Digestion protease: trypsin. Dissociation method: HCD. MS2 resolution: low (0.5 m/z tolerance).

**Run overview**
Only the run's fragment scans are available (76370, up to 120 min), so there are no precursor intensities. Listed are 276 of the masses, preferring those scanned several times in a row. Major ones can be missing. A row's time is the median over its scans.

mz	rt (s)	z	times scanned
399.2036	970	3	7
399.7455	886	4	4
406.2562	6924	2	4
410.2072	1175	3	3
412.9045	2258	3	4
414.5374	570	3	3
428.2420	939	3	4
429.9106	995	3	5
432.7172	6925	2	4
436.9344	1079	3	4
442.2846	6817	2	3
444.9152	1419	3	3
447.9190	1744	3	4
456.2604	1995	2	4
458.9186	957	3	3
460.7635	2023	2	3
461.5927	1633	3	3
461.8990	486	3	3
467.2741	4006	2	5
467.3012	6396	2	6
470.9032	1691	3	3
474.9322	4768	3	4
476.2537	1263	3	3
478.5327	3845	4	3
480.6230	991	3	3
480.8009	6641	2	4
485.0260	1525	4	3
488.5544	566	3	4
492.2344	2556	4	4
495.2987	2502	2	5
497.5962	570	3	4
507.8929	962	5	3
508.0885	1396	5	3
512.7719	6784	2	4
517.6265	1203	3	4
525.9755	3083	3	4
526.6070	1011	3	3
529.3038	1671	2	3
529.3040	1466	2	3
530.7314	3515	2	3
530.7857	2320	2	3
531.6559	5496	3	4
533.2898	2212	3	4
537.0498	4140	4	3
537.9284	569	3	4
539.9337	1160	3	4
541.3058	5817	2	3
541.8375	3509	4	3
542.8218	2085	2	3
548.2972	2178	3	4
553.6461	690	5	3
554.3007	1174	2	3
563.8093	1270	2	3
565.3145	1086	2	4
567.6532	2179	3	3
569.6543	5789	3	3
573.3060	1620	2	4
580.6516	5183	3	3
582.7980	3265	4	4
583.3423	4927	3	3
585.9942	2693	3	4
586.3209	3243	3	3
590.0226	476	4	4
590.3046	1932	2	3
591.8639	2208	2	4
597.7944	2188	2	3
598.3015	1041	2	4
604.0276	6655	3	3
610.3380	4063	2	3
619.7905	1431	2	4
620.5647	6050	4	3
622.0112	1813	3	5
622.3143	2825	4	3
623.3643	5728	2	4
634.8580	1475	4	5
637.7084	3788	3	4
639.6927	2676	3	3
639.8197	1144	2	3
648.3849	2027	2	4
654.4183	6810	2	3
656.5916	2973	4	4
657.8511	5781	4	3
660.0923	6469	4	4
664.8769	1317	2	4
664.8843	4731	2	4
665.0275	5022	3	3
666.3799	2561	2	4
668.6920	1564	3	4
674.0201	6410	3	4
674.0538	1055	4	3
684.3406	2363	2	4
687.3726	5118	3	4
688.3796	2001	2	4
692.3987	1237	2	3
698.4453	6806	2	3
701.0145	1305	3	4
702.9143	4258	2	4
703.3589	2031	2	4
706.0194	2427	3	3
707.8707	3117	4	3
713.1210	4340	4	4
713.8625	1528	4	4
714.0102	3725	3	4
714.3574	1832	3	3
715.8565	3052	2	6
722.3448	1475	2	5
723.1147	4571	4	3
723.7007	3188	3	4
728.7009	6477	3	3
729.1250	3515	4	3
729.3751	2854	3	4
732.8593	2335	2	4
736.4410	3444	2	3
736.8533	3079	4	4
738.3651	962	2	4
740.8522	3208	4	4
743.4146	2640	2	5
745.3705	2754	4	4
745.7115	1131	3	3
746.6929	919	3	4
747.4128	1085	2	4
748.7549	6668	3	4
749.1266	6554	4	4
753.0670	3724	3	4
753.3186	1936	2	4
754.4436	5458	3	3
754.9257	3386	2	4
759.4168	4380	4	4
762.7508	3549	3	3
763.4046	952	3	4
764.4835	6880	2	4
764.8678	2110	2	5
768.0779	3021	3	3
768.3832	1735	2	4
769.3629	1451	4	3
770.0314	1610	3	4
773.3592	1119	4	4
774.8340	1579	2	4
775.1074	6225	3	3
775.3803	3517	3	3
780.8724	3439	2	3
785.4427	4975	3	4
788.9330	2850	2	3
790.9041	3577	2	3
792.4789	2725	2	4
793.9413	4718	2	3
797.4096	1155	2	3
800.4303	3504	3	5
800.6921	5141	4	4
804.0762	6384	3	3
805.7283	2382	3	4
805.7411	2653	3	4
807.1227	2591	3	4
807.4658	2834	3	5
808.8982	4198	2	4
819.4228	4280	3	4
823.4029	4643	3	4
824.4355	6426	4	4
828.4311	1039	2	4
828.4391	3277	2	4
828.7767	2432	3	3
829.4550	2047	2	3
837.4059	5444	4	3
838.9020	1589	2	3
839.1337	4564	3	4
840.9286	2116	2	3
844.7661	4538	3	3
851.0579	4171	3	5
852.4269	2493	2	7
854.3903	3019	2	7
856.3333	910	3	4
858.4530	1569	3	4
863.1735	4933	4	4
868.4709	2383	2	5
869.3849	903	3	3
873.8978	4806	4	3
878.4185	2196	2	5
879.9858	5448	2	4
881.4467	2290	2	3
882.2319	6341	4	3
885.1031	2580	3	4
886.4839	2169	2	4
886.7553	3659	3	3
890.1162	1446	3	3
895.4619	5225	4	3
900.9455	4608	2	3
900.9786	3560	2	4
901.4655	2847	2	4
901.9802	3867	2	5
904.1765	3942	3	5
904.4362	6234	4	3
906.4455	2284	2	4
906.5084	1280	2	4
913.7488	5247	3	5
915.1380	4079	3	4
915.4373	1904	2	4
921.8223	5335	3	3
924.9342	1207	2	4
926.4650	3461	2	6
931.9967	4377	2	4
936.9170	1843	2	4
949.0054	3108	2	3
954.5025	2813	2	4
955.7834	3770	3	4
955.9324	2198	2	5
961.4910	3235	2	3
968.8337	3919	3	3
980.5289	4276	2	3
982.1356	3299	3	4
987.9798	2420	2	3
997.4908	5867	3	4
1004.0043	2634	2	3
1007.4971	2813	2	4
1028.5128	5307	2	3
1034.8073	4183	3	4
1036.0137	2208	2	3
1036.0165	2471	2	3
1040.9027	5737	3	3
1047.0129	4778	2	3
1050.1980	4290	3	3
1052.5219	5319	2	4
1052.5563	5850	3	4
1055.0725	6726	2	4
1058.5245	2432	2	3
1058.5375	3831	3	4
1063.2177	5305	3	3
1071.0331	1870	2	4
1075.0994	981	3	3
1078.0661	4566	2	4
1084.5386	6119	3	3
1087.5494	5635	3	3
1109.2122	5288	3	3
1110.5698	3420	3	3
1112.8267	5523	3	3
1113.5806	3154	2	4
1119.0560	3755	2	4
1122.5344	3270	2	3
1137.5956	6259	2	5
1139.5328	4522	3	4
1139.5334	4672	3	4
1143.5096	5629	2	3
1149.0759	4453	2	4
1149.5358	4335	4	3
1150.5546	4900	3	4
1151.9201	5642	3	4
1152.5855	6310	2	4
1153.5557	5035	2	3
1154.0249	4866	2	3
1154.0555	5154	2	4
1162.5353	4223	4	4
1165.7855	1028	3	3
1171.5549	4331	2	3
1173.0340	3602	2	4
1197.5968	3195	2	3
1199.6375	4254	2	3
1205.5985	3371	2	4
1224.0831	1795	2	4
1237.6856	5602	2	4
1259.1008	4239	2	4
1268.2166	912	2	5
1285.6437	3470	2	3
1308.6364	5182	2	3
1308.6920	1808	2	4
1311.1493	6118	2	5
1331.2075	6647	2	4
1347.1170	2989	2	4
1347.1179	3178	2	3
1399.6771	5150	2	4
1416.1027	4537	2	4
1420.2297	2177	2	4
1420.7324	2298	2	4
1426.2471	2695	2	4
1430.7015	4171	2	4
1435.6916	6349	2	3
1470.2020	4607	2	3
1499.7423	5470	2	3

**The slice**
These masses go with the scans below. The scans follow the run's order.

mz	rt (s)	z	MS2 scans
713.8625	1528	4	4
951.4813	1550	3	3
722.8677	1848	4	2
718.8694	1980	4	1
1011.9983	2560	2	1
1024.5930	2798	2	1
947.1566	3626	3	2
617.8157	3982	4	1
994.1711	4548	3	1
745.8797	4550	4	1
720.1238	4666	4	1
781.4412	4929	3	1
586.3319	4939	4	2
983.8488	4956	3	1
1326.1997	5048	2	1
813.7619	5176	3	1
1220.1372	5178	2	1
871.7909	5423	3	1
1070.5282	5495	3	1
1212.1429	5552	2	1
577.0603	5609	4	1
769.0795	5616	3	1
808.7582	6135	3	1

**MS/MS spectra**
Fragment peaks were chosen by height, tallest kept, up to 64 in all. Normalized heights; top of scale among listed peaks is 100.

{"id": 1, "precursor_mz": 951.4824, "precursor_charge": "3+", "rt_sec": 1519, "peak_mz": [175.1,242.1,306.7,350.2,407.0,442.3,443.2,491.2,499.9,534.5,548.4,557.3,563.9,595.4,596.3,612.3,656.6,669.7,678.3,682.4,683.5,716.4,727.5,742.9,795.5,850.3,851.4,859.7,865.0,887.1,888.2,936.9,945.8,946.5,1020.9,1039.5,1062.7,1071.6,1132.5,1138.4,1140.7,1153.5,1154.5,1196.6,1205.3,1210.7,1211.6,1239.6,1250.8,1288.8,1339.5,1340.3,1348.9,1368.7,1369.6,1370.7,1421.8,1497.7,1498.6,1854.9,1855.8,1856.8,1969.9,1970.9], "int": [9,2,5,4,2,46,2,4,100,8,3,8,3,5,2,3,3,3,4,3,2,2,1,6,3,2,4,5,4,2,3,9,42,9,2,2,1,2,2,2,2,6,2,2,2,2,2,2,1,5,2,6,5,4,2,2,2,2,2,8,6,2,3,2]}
Annotation:
- 175.1: y1 +R
- 612.3: y5
- 306.7: y5++
- 350.2: y6++ +S
- 442.3: y8++ +AL
- 499.9: y9++ +D
- 557.3: y10++ +N[+0.9840]
- 678.3: y12++ +QN
- 742.9: y13++ +E
- 1039.5: b10
- 563.9: b11++ +S
- 1239.6: b12 +L
- 1368.7: b13 +E
- 1497.7: b14 +E
- 1854.9: b17 +QNN[+0.9840]
- 1969.9: b18 +D
- 595.4: y5-NH3
- 682.4: y6-NH3
- 795.5: y7-NH3
- 1210.7: y11-NH3
- 242.1: b3-H2O
- 1211.6: a12
- 945.8: prec-H2O+++
- 596.3: y5-NH3 M+1
- 1369.6: b13 M+1
- 1498.6: b14 M+1
- 1855.8: b17 M+1
- 1970.9: b18 M+1
Proposed peptide: ASTPAQRQQASLEEQNN[+0.9840]DALSPAIRR (98%)

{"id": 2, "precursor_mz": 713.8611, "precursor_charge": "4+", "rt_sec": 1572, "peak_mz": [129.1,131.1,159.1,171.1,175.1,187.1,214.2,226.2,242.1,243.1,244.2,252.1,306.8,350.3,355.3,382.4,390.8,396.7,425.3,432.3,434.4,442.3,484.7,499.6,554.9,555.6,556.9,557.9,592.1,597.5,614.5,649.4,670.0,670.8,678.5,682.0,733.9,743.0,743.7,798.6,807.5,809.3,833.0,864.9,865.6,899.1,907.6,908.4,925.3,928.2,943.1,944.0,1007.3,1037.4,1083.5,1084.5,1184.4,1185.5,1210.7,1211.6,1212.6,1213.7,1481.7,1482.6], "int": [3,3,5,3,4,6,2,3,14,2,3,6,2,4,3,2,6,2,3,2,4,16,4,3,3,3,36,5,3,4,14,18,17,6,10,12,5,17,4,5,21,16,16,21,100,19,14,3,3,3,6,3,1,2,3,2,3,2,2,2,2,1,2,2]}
The same neutral mass as scan 1, in a different charge state. A modification may sit on another residue here, which would move the fragments between the two sites. The peaks in common include that scan's y1, y5++, y6++, y8++, y10++, y12++ and y13++.
Annotation:
- 175.1: y1 +R
- 306.8: y5++
- 350.3: y6++ +S
- 442.3: y8++ +AL
- 556.9: y10++ +ND
- 614.5: y11++ +N[+0.9840]
- 678.5: y12++ +Q
- 743.0: y13++ +E
- 807.5: y14++ +E
- 907.6: y16++ +SL
- 943.1: y17++ +A
- 809.3: y21+++
- 833.0: y22+++ +A
- 159.1: b2 +AS
- 484.7: b9++
- 1210.7: y11-NH3
- 733.9: y13-H2O++
- 242.1: b3-H2O
- 131.1: a2
- 865.6: y23+++ or y8-H2O
- 899.1: y24+++ or y16-NH3++
- 1211.6: y11-NH3 M+1
Proposed peptide: ASTPAQRQQASLEEQN[+0.9840]NDALSPAIRR (90%) / ASTPAQRQQASLEEQNN[+0.9840]DALSPAIRR (10%)
The site of the modification is ambiguous.

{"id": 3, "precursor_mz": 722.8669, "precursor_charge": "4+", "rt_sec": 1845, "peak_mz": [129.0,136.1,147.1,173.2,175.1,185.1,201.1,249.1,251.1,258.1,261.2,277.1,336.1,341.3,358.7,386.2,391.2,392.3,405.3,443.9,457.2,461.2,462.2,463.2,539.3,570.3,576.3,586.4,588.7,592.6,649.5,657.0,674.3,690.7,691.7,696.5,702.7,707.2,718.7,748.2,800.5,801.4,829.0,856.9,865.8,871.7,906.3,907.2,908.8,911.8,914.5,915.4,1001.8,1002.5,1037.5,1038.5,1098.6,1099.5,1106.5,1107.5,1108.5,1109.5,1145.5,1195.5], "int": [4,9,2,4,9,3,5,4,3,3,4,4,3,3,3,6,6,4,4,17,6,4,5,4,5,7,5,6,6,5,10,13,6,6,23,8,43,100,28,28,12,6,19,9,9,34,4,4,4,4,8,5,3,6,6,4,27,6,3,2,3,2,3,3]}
Annotation:
- 175.1: y1 +R
- 443.9: y8++
- 800.5: y15++
- 856.9: y16++ +I
- 657.0: y18+++ +RV
- 702.7: y19+++ +H
- 829.0: y22+++ +ELH
- 871.7: y23+++ +Q
- 277.1: b2 +M[+15.9949]E
- 405.3: b3 +Q
- 539.3: b8++
- 1037.5: b18++
- 249.1: a2
- 748.2: y20+++ or b20-H2O+++
- 718.7: prec-H2O++++
Proposed peptide: M[+15.9949]EQELHHRVIGQNEAVDAVSNAIRR (99%)

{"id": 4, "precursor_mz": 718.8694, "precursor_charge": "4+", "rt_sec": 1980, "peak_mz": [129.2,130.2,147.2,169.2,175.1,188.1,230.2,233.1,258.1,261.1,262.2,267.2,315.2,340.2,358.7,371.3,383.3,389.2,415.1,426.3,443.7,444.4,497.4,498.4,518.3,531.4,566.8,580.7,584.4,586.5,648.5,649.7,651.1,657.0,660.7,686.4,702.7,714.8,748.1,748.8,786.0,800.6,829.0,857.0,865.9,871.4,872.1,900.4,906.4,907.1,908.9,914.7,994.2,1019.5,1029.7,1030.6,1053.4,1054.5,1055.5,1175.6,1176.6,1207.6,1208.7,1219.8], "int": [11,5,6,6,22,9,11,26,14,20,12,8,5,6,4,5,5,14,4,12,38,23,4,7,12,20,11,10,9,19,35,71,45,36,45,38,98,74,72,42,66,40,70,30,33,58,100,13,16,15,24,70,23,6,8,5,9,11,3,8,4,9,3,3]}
Compared with scan 3, this peptide measures about 15.99 Da lighter. Recurring here: that scan's y1, y15++, y16++, y18+++, y19+++ and y22+++. Shifted by that mass, divided by the ion's charge: that scan's b2 to 261.1, b3 to 389.2, b8++ to 531.4, b18++ to 1029.7.
Annotation:
- 175.1: y1 +R
- 444.4: y3 +IR
- 258.1: y4++ +A
- 315.2: y5++ +N
- 358.7: y6++ +S
- 586.5: y11++
- 651.1: y12++ +E
- 800.6: y15++ +GQN
- 857.0: y16++ +I
- 906.4: y17++ +V
- 657.0: y18+++ +R
- 1053.4: y19++ +H
- 702.7: y19+++
- 748.1: y20+++ +H
- 786.0: y21+++ +L
- 829.0: y22+++ +E
- 914.7: y24+++ +EQ
- 261.1: b2 +ME
- 389.2: b3 +Q
- 518.3: b4 +E
- 531.4: b8++
- 580.7: b9++ +V
- 994.2: b17++
- 1029.7: b18++ +A
- 900.4: b24+++
- 426.3: y3-H2O
- 497.4: y4-H2O
- 498.4: y4-NH3
- 371.3: b3-H2O
- 233.1: a2
Proposed peptide: MEQELHHRVIGQNEAVDAVSNAIRR (99%)

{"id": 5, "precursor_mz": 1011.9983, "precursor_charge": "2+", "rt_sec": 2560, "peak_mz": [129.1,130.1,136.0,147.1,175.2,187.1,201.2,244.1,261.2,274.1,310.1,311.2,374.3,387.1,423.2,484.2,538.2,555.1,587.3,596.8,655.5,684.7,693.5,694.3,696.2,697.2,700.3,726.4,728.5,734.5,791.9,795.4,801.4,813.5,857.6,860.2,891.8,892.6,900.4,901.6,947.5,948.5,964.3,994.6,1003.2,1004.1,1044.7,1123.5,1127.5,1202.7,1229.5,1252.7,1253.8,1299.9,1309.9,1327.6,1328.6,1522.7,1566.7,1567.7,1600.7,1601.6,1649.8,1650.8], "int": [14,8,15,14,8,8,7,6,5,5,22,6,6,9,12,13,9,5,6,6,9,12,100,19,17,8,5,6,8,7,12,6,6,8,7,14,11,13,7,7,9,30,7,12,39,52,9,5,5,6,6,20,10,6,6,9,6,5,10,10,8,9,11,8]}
Annotation:
- 147.1: y1 +K
- 310.1: y2 +Y
- 423.2: y3 +L
- 538.2: y4 +D
- 696.2: y6 +SA
- 795.4: y7 +V
- 1123.5: y10 +NLT
- 947.5: y16++
- 900.4: b7
- 1127.5: b9 +NL
- 1327.6: b11 +TV
- 1600.7: b14 +SAD
- 857.6: b15++ +L
- 129.1: y1-H2O
- 555.1: b4-H2O
- 1003.2: prec-H2O++
- 136.0: Imm-Y
- 697.2: y6 M+1
- 1328.6: b11 M+1
- 1601.6: b14 M+1
Proposed peptide: Q[+0.9840]WQERGNNLTVSADLYK (50%) / QWQERGN[+0.9840]NLTVSADLYK (45%)
The site of the modification is ambiguous.

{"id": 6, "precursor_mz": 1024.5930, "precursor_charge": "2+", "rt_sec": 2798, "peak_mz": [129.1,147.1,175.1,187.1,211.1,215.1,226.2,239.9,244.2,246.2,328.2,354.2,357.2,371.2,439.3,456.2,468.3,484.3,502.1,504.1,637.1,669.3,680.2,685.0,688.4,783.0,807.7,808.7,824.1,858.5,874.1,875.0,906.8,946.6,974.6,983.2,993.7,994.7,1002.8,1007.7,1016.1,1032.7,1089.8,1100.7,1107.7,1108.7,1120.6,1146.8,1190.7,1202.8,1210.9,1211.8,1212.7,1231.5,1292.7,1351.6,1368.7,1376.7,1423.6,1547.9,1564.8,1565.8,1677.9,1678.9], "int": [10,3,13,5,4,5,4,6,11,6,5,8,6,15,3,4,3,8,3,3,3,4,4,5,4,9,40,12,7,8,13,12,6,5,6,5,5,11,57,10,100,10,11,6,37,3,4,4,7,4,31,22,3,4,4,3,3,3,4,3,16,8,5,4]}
Annotation:
- 175.1: y1 +R
- 858.5: y7
- 1100.7: y9 +IE
- 1231.5: y10 +M
- 1368.7: y11 +H
- 685.0: y11++
- 1564.8: y13 +PV
- 783.0: y13++
- 1677.9: y14 +I
- 215.1: b2 +TI
- 371.2: b3 +R
- 484.3: b4 +I
- 1190.7: b10
- 1547.9: y13-NH3
- 354.2: b3-NH3
- 187.1: a2
- 1376.7: a12
- 1565.8: y13 M+1
- 1678.9: y14 M+1
Proposed peptide: TIRIPVHMIETINKLNR (99%)

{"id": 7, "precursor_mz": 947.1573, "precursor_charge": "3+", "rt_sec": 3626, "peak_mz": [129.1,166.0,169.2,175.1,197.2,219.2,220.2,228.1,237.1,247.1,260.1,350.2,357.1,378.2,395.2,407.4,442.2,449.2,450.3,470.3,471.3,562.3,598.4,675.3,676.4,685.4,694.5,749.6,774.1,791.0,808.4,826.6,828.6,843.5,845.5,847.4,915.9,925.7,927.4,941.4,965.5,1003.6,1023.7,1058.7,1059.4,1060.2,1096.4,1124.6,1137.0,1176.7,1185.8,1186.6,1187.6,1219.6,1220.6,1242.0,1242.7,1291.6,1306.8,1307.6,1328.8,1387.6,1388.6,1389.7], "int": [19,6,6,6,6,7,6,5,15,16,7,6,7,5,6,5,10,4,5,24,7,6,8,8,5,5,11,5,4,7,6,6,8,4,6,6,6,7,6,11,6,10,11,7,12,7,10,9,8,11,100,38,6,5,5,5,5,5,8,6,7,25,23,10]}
Annotation:
- 449.2: y4
- 843.5: y15++
- 1023.7: y19++
- 1059.4: y20++ +A
- 1185.8: y23++ +PGV
- 828.6: y24+++ +I
- 1306.8: y25++ +E
- 228.1: b2 +KV
- 357.1: b3 +E
- 470.3: b4 +I
- 129.1: y1-H2O
- 808.4: y7-H2O
- 1176.7: y23-H2O++
- 442.2: a4
- 941.4: prec-H2O+++
- 471.3: b4 M+1
Proposed peptide: KVEIPGVATTASPSSEVGRFFETQSSK (90%)

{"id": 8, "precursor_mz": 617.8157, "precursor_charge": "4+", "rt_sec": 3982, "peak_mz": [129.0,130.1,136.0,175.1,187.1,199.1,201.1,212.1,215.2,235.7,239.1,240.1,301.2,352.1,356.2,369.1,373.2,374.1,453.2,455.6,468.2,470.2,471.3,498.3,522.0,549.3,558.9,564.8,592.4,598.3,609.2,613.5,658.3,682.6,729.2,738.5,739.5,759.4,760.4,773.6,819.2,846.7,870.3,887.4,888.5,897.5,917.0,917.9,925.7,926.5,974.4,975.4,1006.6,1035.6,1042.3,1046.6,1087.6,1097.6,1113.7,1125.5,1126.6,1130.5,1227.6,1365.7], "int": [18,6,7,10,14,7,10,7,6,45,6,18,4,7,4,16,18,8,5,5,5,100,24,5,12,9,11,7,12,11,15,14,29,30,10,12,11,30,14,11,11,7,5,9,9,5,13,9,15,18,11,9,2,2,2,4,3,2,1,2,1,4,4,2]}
Annotation:
- 175.1: y1 +R
- 373.2: y3 +PT
- 187.1: y3++
- 470.2: y4 +P
- 235.7: y4++
- 301.2: y5++ +M
- 658.3: y6 +G
- 759.4: y7 +T
- 887.4: y8 +Q
- 974.4: y9 +S
- 1087.6: y10 +I
- 129.0: b2++ +QQ
- 356.2: y3-NH3
- 453.2: y4-NH3
- 870.3: y8-NH3
- 239.1: b2-H2O
- 240.1: b2-NH3
- 369.1: b3-NH3
- 468.2: b4-NH3
- 729.2: b6-H2O
- 1227.6: b10-NH3
- 682.6: b11-H2O++
- 925.7: b16-H2O++
- 471.3: y4 M+1
- 760.4: y7 M+1
Proposed peptide: QQEVFDLIRDHISQTGMPPTR (99%)

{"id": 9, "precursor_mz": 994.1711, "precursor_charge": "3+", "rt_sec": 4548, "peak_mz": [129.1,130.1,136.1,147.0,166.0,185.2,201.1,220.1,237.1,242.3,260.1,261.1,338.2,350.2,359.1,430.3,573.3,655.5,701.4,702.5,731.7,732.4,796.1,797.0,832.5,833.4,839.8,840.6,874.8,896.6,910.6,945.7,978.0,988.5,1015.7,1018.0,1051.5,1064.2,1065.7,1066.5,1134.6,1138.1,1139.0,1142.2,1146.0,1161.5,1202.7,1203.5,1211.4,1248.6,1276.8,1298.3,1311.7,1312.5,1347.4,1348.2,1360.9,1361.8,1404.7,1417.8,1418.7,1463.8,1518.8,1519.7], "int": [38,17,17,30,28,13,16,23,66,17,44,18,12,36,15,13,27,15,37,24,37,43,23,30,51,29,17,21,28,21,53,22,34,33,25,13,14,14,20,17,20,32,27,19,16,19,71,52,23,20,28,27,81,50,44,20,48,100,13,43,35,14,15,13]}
Annotation:
- 147.0: y1 +K
- 260.1: y2 +L
- 359.1: y3 +V
- 430.3: y4 +A
- 1161.5: y11
- 1518.8: y14 +EPM
- 655.5: b6
- 731.7: b12++
- 910.6: b15++ +EPM
- 1015.7: b17++ +PL
- 1138.1: b20++ +TSG
- 1202.7: b21++ +E
- 1311.7: b23++ +FA
- 1360.9: b24++ +V
- 1417.8: b25++ +L
- 945.7: b25+++
- 129.1: y1-H2O
- 796.1: b13++ or b21-H2O+++
- 874.8: b23+++ or y23-H2O+++
- 988.5: prec-H2O+++
- 1519.7: y14 M+1
Proposed peptide: LNLGTREMFREDEPMPLTSGEFAVLK (99%)

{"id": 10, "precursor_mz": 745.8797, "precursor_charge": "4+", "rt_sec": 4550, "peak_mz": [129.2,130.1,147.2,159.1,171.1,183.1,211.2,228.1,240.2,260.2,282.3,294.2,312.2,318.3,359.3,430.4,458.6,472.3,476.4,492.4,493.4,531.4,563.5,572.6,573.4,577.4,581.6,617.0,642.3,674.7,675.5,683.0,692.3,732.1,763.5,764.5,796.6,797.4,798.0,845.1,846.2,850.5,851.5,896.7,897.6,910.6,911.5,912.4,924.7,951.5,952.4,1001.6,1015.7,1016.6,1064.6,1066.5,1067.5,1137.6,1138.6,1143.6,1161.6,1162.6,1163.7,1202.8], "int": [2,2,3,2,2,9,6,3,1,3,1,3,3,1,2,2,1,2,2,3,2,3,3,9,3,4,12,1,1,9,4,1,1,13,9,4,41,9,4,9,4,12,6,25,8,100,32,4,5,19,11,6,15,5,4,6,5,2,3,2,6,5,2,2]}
The same neutral mass as scan 9, in a different charge state and at about the same time. Recurring here: scan 9's b12++, b15++, b17++, y1, y2, y4 and y11.
Annotation:
- 147.2: y1 +K
- 260.2: y2 +L
- 430.4: y4 +AV
- 577.4: y5 +F
- 763.5: y7 +GE
- 850.5: y8 +S
- 951.5: y9 +T
- 1064.6: y10 +L
- 1161.6: y11 +P
- 581.6: y11++
- 228.1: b2 +LN
- 674.7: b11++
- 732.1: b12++ +D
- 796.6: b13++ +E
- 845.1: b14++ +P
- 910.6: b15++ +M
- 1015.7: b17++ +PL
- 129.2: y1-H2O
- 211.2: b2-NH3
- 764.5: y7 M+1
- 851.5: y8 M+1
- 952.4: y9 M+1
- 1162.6: y11 M+1
Proposed peptide: LNLGTREMFREDEPMPLTSGEFAVLK (99%)

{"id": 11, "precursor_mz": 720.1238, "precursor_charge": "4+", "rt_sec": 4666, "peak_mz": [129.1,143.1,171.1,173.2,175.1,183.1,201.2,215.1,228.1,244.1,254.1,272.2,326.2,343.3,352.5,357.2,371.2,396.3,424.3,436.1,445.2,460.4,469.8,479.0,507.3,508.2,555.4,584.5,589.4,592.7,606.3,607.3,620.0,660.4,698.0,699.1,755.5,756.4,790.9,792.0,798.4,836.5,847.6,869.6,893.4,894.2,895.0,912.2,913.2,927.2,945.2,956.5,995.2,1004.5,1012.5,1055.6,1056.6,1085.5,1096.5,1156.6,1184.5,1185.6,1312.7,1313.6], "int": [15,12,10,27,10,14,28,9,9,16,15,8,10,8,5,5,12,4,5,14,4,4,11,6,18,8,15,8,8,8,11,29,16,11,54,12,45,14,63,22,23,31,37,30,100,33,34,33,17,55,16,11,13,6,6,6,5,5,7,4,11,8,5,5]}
Annotation:
- 175.1: y1 +R
- 555.4: y10++
- 698.0: y13++ +GVE
- 755.5: y14++ +D
- 790.9: y15++ +A
- 847.6: y16++ +L
- 912.2: y17++ +E
- 798.4: y23+++
- 836.5: y24+++ +D
- 869.6: y25+++ +V
- 893.4: y26+++ +A
- 927.2: y27+++ +T
- 201.2: b2 +VT
- 272.2: b3 +A
- 371.2: b4 +V
- 956.5: b10
- 479.0: b10++
- 1055.6: b11 +V
- 1184.5: b12 +E
- 592.7: b12++
- 995.2: b20++
- 183.1: b2-H2O
- 254.1: b3-H2O
- 173.2: a2
- 343.3: a4
- 244.1: a3 or y2-H2O
- 620.0: y11++ or y6
- 1056.6: b11 M+1
- 1185.6: b12 M+1
Proposed peptide: VTAVDAK[+42.0106]GATVELADGVEGYLRASEASR (30%) / something else (70%)

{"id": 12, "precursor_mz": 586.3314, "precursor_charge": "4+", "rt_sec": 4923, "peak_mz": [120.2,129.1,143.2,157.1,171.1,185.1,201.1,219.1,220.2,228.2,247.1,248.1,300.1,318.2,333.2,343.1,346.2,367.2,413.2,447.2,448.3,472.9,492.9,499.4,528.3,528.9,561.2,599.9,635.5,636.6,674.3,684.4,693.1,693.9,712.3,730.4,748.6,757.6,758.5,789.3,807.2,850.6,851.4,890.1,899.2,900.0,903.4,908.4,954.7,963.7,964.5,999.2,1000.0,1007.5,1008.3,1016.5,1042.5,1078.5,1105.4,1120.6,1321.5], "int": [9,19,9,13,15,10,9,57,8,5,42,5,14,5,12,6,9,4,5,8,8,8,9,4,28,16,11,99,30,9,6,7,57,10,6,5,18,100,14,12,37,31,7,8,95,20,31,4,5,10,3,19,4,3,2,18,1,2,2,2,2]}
Annotation:
- 492.9: y8++
- 635.5: y11++ +TIA
- 693.1: y12++ +D
- 757.6: y13++ +E
- 807.2: y14++ +V
- 850.6: y15++ +S
- 899.2: y16++ +P
- 599.9: y16+++
- 963.7: y17++ +E
- 999.2: y18++ +A
- 247.1: b2 +VF
- 346.2: b3 +V
- 730.4: b7
- 157.1: y1-H2O
- 890.1: y16-H2O++
- 954.7: y17-H2O++
- 712.3: b7-H2O
- 219.1: a2
- 318.2: a3
- 748.6: y20+++ or y13-H2O++
- 120.2: Imm-F
Proposed peptide: VFVAEPSVEDTIAILRGLKER (99%)

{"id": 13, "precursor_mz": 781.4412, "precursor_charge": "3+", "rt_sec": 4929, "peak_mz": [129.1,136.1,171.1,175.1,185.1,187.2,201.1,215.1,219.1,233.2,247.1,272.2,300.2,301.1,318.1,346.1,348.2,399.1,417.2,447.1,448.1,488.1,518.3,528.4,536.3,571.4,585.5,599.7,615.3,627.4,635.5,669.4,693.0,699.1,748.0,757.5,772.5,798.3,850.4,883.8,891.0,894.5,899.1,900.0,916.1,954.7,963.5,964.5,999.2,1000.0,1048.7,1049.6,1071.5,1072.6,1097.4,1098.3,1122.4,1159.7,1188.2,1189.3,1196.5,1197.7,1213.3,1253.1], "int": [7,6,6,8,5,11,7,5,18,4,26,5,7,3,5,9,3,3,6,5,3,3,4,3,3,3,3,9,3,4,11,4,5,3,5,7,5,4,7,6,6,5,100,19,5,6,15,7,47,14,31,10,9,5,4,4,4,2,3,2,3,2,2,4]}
The same neutral mass as scan 12, in a different charge state and at about the same time. Shared peaks include scan 12's b3, y12++, y13++, y15++, y16++, y16+++, y17++ and y18++.
Annotation:
- 175.1: y1 +R
- 693.0: y12++
- 757.5: y13++ +E
- 850.4: y15++ +SV
- 899.1: y16++ +P
- 599.7: y16+++
- 963.5: y17++ +E
- 999.2: y18++ +A
- 1048.7: y19++ +V
- 1122.4: y20++ +F
- 247.1: b2 +VF
- 346.1: b3 +V
- 417.2: b4 +A
- 219.1: a2
- 635.5: y11++ or b12-H2O++
Proposed peptide: VFVAEPSVEDTIAILRGLKER (99%)

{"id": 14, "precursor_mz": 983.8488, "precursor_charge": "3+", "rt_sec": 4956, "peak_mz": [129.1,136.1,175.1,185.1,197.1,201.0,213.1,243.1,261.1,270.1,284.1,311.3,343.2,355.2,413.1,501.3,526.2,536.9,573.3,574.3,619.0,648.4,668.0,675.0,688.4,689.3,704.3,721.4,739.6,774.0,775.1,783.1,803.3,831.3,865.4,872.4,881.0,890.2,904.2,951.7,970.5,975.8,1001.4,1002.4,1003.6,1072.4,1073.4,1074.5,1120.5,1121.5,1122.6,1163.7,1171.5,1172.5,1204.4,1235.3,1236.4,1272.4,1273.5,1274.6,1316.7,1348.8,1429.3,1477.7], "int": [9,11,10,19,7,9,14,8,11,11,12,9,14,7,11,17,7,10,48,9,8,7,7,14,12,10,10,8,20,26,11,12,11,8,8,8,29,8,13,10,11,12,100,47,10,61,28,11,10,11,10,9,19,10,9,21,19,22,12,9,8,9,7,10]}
Annotation:
- 175.1: y1 +R
- 573.3: y5
- 688.4: y6 +D
- 803.3: y7 +D
- 904.2: y8 +T
- 1001.4: y9 +P
- 501.3: y9++
- 1072.4: y10 +A
- 536.9: y10++
- 1171.5: y11 +V
- 1272.4: y12 +T
- 213.1: b2 +VI
- 270.1: b3 +G
- 1121.5: b10
- 1348.8: b12 +NI
- 675.0: b12++
- 1477.7: b13 +E
- 739.6: b13++
- 783.1: b14++ +S
- 890.2: b16++ +LT
- 774.0: b14-H2O++
- 881.0: b16-H2O++
- 185.1: a2
- 355.2: a4
- 136.1: Imm-Y
- 574.3: y5 M+1
- 1002.4: y9 M+1
- 1073.4: y10 M+1
- 1122.6: b10 M+1
- 1172.5: y11 M+1
- 1273.5: y12 M+1
Proposed peptide: VIGLFSQRGYNIESLTVAPTDDPTLSR (99%)

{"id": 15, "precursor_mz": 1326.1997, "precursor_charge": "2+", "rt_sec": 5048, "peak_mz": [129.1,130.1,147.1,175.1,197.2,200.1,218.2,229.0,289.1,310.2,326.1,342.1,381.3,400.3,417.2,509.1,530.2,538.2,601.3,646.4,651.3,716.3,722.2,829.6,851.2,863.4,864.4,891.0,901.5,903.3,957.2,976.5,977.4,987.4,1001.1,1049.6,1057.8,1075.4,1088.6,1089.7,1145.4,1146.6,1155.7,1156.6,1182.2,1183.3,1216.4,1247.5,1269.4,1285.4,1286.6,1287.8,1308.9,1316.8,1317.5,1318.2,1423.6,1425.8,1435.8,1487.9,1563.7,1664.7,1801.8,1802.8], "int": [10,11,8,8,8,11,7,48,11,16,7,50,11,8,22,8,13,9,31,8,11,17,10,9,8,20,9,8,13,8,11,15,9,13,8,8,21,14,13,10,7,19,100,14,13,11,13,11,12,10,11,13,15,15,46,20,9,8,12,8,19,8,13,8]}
Annotation:
- 147.1: y1 +K
- 218.2: y2 +A
- 289.1: y3 +A
- 417.2: y4 +Q
- 530.2: y5 +I
- 601.3: y6 +A
- 716.3: y7 +D
- 863.4: y8 +F
- 976.5: y9 +I
- 1075.4: y10 +V
- 1435.8: y14
- 1563.7: y16 +GA
- 1664.7: y17 +T
- 1801.8: y18 +H
- 901.5: y18++
- 1001.1: y20++ +AQ
- 1057.8: y21++ +I
- 1155.7: y23++ +PV
- 1269.4: y25++ +NI
- 229.0: b2 +NN
- 342.1: b3 +I
- 538.2: b5 +PV
- 651.3: b6 +I
- 722.2: b7 +A
- 987.4: b9 +QH
- 1088.6: b10 +T
- 1145.4: b11 +G
- 1182.2: b23++
- 129.1: y1-H2O
- 130.1: y1-NH3
- 200.1: y2-H2O
- 1146.6: y23-H2O++
- 1317.5: prec-H2O++
- 864.4: y8 M+1
- 977.4: y9 M+1
- 1089.7: b10 M+1
- 1802.8: y18 M+1
Proposed peptide: NNIPVIAQHTGADSASVIFDAIQAAK (99%)

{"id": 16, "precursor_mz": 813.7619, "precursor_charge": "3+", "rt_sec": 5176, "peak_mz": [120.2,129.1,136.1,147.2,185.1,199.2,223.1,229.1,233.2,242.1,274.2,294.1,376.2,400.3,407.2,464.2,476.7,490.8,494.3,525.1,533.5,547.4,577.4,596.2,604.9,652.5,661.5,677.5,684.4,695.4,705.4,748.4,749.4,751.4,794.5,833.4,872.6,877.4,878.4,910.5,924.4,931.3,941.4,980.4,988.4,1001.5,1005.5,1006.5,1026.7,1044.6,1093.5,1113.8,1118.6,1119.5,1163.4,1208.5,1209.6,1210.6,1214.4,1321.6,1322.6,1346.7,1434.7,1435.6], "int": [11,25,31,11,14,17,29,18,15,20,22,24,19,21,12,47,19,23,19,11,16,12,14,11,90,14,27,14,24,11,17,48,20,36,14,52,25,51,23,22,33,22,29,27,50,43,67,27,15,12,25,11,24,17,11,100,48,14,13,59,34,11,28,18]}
Annotation:
- 147.2: y1 +K
- 294.1: y2 +M[+15.9949]
- 407.2: y3 +L
- 464.2: y4 +G
- 577.4: y5 +I
- 748.4: y7 +GN
- 877.4: y8 +E
- 1005.5: y9 +Q
- 1118.6: y10 +I
- 1346.7: y12 +DL
- 924.4: y16++
- 705.4: b6
- 833.4: b7 +Q
- 980.4: b8 +F
- 490.8: b8++
- 1093.5: b9 +L
- 547.4: b9++
- 1208.5: b10 +D
- 604.9: b10++
- 1321.6: b11 +L
- 661.5: b11++
- 1434.7: b12 +I
- 988.4: b17++
- 129.1: y1-H2O
- 652.5: b11-H2O++
- 596.2: b10-NH3++ or b10-H2O++
- 136.1: Imm-Y
- 749.4: y7 M+1
- 878.4: y8 M+1
- 1006.5: y9 M+1
- 1119.5: y10 M+1
- 1209.6: b10 M+1
- 1322.6: b11 M+1
- 1435.6: b12 M+1
Proposed peptide: YTNRGLQFLDLIQEGNIGLM[+15.9949]K (99%)

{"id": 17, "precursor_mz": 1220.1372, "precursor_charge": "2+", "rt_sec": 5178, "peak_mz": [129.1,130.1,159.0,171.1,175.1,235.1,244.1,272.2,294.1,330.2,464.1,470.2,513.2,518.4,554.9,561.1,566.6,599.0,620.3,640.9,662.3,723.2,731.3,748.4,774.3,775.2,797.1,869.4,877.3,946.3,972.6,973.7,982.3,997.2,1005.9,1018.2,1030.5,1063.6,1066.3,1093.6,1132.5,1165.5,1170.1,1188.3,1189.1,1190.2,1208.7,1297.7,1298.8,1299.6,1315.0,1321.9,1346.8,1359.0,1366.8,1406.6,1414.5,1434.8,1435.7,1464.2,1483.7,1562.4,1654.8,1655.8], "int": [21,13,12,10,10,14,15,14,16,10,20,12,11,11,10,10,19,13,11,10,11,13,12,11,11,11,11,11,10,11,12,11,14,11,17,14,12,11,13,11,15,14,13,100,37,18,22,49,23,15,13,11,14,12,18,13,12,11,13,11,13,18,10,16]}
Same neutral mass as scan 16, at another charge and at about the same time. The peaks in common include that scan's b9, b10, b12, y2, y4, y7, y8 and y12.
Annotation:
- 294.1: y2 +M[+15.9949]K
- 464.1: y4 +GL
- 748.4: y7 +GNI
- 877.3: y8 +E
- 1346.8: y12
- 1093.6: b9
- 1208.7: b10 +D
- 1434.8: b12 +LI
- 129.1: y1-H2O
- 731.3: y7-NH3
- 518.4: b4-NH3
Proposed peptide: YTNRGLQFLDLIQEGNIGLM[+15.9949]K (90%)

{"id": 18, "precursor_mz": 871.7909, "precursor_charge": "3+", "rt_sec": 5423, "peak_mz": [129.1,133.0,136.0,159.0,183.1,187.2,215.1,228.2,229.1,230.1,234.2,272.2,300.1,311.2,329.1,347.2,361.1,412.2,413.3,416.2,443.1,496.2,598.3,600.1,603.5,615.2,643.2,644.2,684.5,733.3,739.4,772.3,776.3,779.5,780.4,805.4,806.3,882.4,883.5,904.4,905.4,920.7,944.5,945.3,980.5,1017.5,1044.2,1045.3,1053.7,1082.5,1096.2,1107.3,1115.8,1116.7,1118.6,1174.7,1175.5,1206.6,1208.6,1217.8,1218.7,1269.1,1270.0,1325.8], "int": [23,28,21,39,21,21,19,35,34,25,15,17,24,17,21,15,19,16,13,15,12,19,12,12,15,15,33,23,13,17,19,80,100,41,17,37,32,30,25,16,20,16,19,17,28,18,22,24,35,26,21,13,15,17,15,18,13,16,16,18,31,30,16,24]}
Annotation: no assignments
Proposed peptide: not identified

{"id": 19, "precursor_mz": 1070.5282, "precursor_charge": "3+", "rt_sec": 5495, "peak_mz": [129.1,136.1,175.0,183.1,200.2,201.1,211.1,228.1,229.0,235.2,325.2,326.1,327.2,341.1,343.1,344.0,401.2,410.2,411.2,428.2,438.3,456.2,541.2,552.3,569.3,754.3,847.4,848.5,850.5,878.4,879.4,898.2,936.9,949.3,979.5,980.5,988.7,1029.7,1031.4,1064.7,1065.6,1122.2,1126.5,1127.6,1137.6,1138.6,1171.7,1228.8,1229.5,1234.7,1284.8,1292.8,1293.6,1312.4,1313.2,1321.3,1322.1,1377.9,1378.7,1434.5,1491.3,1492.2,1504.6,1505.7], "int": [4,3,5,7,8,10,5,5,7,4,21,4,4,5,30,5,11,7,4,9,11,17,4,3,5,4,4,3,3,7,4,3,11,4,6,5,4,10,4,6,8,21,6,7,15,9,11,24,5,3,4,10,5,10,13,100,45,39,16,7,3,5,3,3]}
Annotation:
- 175.0: y1 +R
- 401.2: y3 +LL
- 878.4: y8
- 1137.6: y11 +GTT
- 936.9: y17++
- 1029.7: y18++ +W
- 1122.2: y20++ +NA
- 1171.7: y21++ +V
- 1228.8: y22++ +N
- 1292.8: y23++ +Q
- 1321.3: y24++ +G
- 1377.9: y25++ +L
- 1491.3: y27++ +NL
- 229.0: b2 +EV
- 343.1: b3 +N
- 456.2: b4 +L
- 754.3: b7 +LGQ
- 898.2: b16++
- 1065.6: b19++ +YDG
- 211.1: b2-H2O
- 325.2: b3-H2O
- 438.3: b4-H2O
- 552.3: b5-NH3
- 428.2: a4
- 201.1: y3++ or a2
- 1312.4: b24++ or y24-H2O++
- 136.1: Imm-Y
- 879.4: y8 M+1
- 1138.6: y11 M+1
Proposed peptide: EVNLLGQNVNAWRGENYDGTTGSFADLLR (99%)

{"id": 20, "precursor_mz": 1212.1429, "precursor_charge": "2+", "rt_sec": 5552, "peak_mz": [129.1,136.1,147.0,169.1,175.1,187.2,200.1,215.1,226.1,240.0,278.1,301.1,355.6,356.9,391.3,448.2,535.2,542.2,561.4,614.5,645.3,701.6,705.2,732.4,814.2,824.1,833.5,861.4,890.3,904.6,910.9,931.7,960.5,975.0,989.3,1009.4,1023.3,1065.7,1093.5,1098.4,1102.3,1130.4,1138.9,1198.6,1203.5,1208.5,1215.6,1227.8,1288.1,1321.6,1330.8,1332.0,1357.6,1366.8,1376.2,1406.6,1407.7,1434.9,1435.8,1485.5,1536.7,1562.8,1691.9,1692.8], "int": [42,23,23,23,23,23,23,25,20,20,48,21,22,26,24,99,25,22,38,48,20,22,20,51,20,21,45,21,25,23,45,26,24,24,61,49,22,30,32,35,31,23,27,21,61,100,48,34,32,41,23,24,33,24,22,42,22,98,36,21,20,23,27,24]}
Against scan 17, the neutral mass is about 15.99 Da lighter. Shared peaks include scan 17's b9, b10 and b12. Moved by the same mass: that scan's y2 to 278.1, y4 to 448.2, y7 to 732.4, y8 to 861.4, y12 to 1330.8.
Annotation:
- 147.0: y1 +K
- 278.1: y2 +M
- 391.3: y3 +L
- 448.2: y4 +G
- 561.4: y5 +I
- 732.4: y7 +GN
- 861.4: y8 +E
- 1215.6: y11 +LIQ
- 1330.8: y12 +D
- 1023.3: y18++
- 535.2: b4
- 705.2: b6 +GL
- 833.5: b7 +Q
- 1093.5: b9 +FL
- 1208.5: b10 +D
- 1321.6: b11 +L
- 1434.9: b12 +I
- 1562.8: b13 +Q
- 1691.9: b14 +E
- 129.1: y1-H2O
- 1198.6: y11-NH3
- 1203.5: prec-H2O++
- 1435.8: b12 M+1
- 1692.8: b14 M+1
Proposed peptide: YTNRGLQFLDLIQEGNIGLMK (99%)

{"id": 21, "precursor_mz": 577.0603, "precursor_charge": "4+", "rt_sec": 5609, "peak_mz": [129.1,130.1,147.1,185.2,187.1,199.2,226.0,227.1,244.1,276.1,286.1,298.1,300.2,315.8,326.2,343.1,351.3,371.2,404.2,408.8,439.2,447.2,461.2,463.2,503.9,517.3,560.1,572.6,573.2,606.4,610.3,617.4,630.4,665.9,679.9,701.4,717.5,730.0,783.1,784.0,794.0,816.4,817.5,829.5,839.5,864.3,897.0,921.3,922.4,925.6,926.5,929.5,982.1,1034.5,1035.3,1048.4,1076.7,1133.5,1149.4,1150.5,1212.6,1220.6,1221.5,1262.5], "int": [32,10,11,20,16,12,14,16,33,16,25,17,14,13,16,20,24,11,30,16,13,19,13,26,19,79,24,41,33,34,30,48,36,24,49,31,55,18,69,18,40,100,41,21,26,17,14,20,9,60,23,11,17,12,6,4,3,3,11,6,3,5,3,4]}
Annotation:
- 147.1: y1 +K
- 276.1: y2 +E
- 404.2: y3 +K
- 517.3: y4 +I
- 630.4: y5 +I
- 315.8: y5++
- 701.4: y6 +A
- 351.3: y6++
- 816.4: y7 +D
- 408.8: y7++
- 929.5: y8 +I
- 1076.7: y9 +F
- 717.5: y12++ +SRN
- 783.1: y13++ +M
- 839.5: y14++ +L
- 560.1: y14+++
- 897.0: y15++ +D
- 925.6: y16++ +G
- 617.4: y16+++
- 982.1: y17++ +L
- 244.1: b2 +QD
- 343.1: b3 +V
- 371.2: b7++
- 129.1: y1-H2O
- 226.0: b2-H2O
- 227.1: b2-NH3
- 326.2: b3-NH3
- 439.2: b4-NH3
- 610.3: b6-H2O
- 1212.6: b11-NH3
- 606.4: b11-H2O++
- 679.9: b12-H2O++
- 794.0: b14-H2O++
- 829.5: b15-H2O++
- 572.6: prec-H2O++++
- 817.5: y7 M+1
Proposed peptide: QDVLGDLMSRNFIDAIIKEK (99%)

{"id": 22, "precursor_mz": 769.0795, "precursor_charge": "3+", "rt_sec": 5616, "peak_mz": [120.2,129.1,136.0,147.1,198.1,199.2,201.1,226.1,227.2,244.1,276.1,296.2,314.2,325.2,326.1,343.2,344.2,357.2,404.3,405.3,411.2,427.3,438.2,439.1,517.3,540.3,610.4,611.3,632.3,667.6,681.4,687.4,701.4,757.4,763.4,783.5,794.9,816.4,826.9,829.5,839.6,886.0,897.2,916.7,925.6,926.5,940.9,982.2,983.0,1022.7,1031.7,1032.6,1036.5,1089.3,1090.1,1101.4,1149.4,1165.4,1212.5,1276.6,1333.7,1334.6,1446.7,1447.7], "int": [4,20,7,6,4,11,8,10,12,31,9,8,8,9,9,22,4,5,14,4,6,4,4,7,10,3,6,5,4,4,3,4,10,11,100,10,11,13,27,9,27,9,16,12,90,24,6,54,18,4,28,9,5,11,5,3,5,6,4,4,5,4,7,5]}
The same neutral mass as scan 21, at another charge and at about the same time. The peaks in common include scan 21's y3, y4, y6, y7, y14++, y15++, y16++ and y17++.
Annotation:
- 147.1: y1 +K
- 276.1: y2 +E
- 404.3: y3 +K
- 517.3: y4 +I
- 701.4: y6 +AI
- 816.4: y7 +D
- 839.6: y14++
- 897.2: y15++ +D
- 925.6: y16++ +G
- 982.2: y17++ +L
- 1031.7: y18++ +V
- 1089.3: y19++ +D
- 244.1: b2 +QD
- 343.2: b3 +V
- 129.1: y1-H2O
- 916.7: y16-H2O++
- 1022.7: y18-H2O++
- 226.1: b2-H2O
- 227.2: b2-NH3
- 325.2: b3-H2O
- 438.2: b4-H2O
- 829.5: b15-H2O++
- 886.0: b16-H2O++
- 763.4: prec-H2O+++
- 120.2: Imm-F
- 405.3: y3 M+1
Proposed peptide: QDVLGDLMSRNFIDAIIKEK (99%)

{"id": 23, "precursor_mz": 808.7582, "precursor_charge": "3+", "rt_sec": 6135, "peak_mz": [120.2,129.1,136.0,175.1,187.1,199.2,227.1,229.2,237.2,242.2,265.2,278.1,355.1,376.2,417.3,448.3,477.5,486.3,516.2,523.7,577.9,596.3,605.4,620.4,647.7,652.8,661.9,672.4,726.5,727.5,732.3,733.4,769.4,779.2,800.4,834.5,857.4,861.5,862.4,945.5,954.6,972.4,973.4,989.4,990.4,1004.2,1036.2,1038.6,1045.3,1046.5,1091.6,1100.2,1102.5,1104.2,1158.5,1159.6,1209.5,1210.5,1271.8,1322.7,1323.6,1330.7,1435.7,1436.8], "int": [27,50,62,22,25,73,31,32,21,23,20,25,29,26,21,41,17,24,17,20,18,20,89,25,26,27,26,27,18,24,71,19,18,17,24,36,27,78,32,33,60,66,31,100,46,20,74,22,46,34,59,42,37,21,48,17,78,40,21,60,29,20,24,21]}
Compared with scan 20, this peptide measures about 0.98 Da heavier. The peaks in common include that scan's y2, y4, y7, y8 and y12.
Annotation:
- 278.1: y2 +MK
- 448.3: y4 +GL
- 732.3: y7 +GNI
- 861.5: y8 +E
- 989.4: y9 +Q
- 1102.5: y10 +I
- 1330.7: y12 +DL
- 265.2: b2 +YT
- 834.5: b7
- 1209.5: b10 +FLD
- 605.4: b10++
- 1322.7: b11 +L
- 661.9: b11++
- 1435.7: b12 +I
- 129.1: y1-H2O
- 596.3: b10-H2O++
- 652.8: b11-H2O++
- 237.2: a2
- 120.2: Imm-F
- 136.0: Imm-Y
- 733.4: y7 M+1
- 862.4: y8 M+1
- 990.4: y9 M+1
- 1210.5: b10 M+1
- 1323.6: b11 M+1
- 1436.8: b12 M+1
Proposed peptide: YTN[+0.9840]RGLQFLDLIQEGNIGLMK (65%) / YTNRGLQ[+0.9840]FLDLIQEGNIGLMK (30%)
The site of the modification is ambiguous.

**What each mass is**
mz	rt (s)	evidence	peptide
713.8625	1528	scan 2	ASTPAQRQQASLEEQN[+0.9840]NDALSPAIRR (site uncertain)
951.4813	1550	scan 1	ASTPAQRQQASLEEQNN[+0.9840]DALSPAIRR
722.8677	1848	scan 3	M[+15.9949]EQELHHRVIGQNEAVDAVSNAIRR
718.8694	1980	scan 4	MEQELHHRVIGQNEAVDAVSNAIRR
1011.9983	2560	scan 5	Q[+0.9840]WQERGNNLTVSADLYK (site uncertain)
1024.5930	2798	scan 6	TIRIPVHMIETINKLNR
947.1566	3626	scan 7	KVEIPGVATTASPSSEVGRFFETQSSK
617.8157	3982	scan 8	QQEVFDLIRDHISQTGMPPTR
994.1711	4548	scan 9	LNLGTREMFREDEPMPLTSGEFAVLK
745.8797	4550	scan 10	LNLGTREMFREDEPMPLTSGEFAVLK
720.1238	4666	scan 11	VTAVDAK[+42.0106]GATVELADGVEGYLRASEASR (only a guess)
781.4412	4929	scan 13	VFVAEPSVEDTIAILRGLKER
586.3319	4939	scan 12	VFVAEPSVEDTIAILRGLKER
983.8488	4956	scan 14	VIGLFSQRGYNIESLTVAPTDDPTLSR
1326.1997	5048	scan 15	NNIPVIAQHTGADSASVIFDAIQAAK
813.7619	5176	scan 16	YTNRGLQFLDLIQEGNIGLM[+15.9949]K
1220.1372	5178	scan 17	YTNRGLQFLDLIQEGNIGLM[+15.9949]K
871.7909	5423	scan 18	unlabelled
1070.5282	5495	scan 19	EVNLLGQNVNAWRGENYDGTTGSFADLLR
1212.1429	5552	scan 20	YTNRGLQFLDLIQEGNIGLMK
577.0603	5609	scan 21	QDVLGDLMSRNFIDAIIKEK
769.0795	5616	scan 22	QDVLGDLMSRNFIDAIIKEK
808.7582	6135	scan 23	YTN[+0.9840]RGLQFLDLIQEGNIGLMK (site uncertain)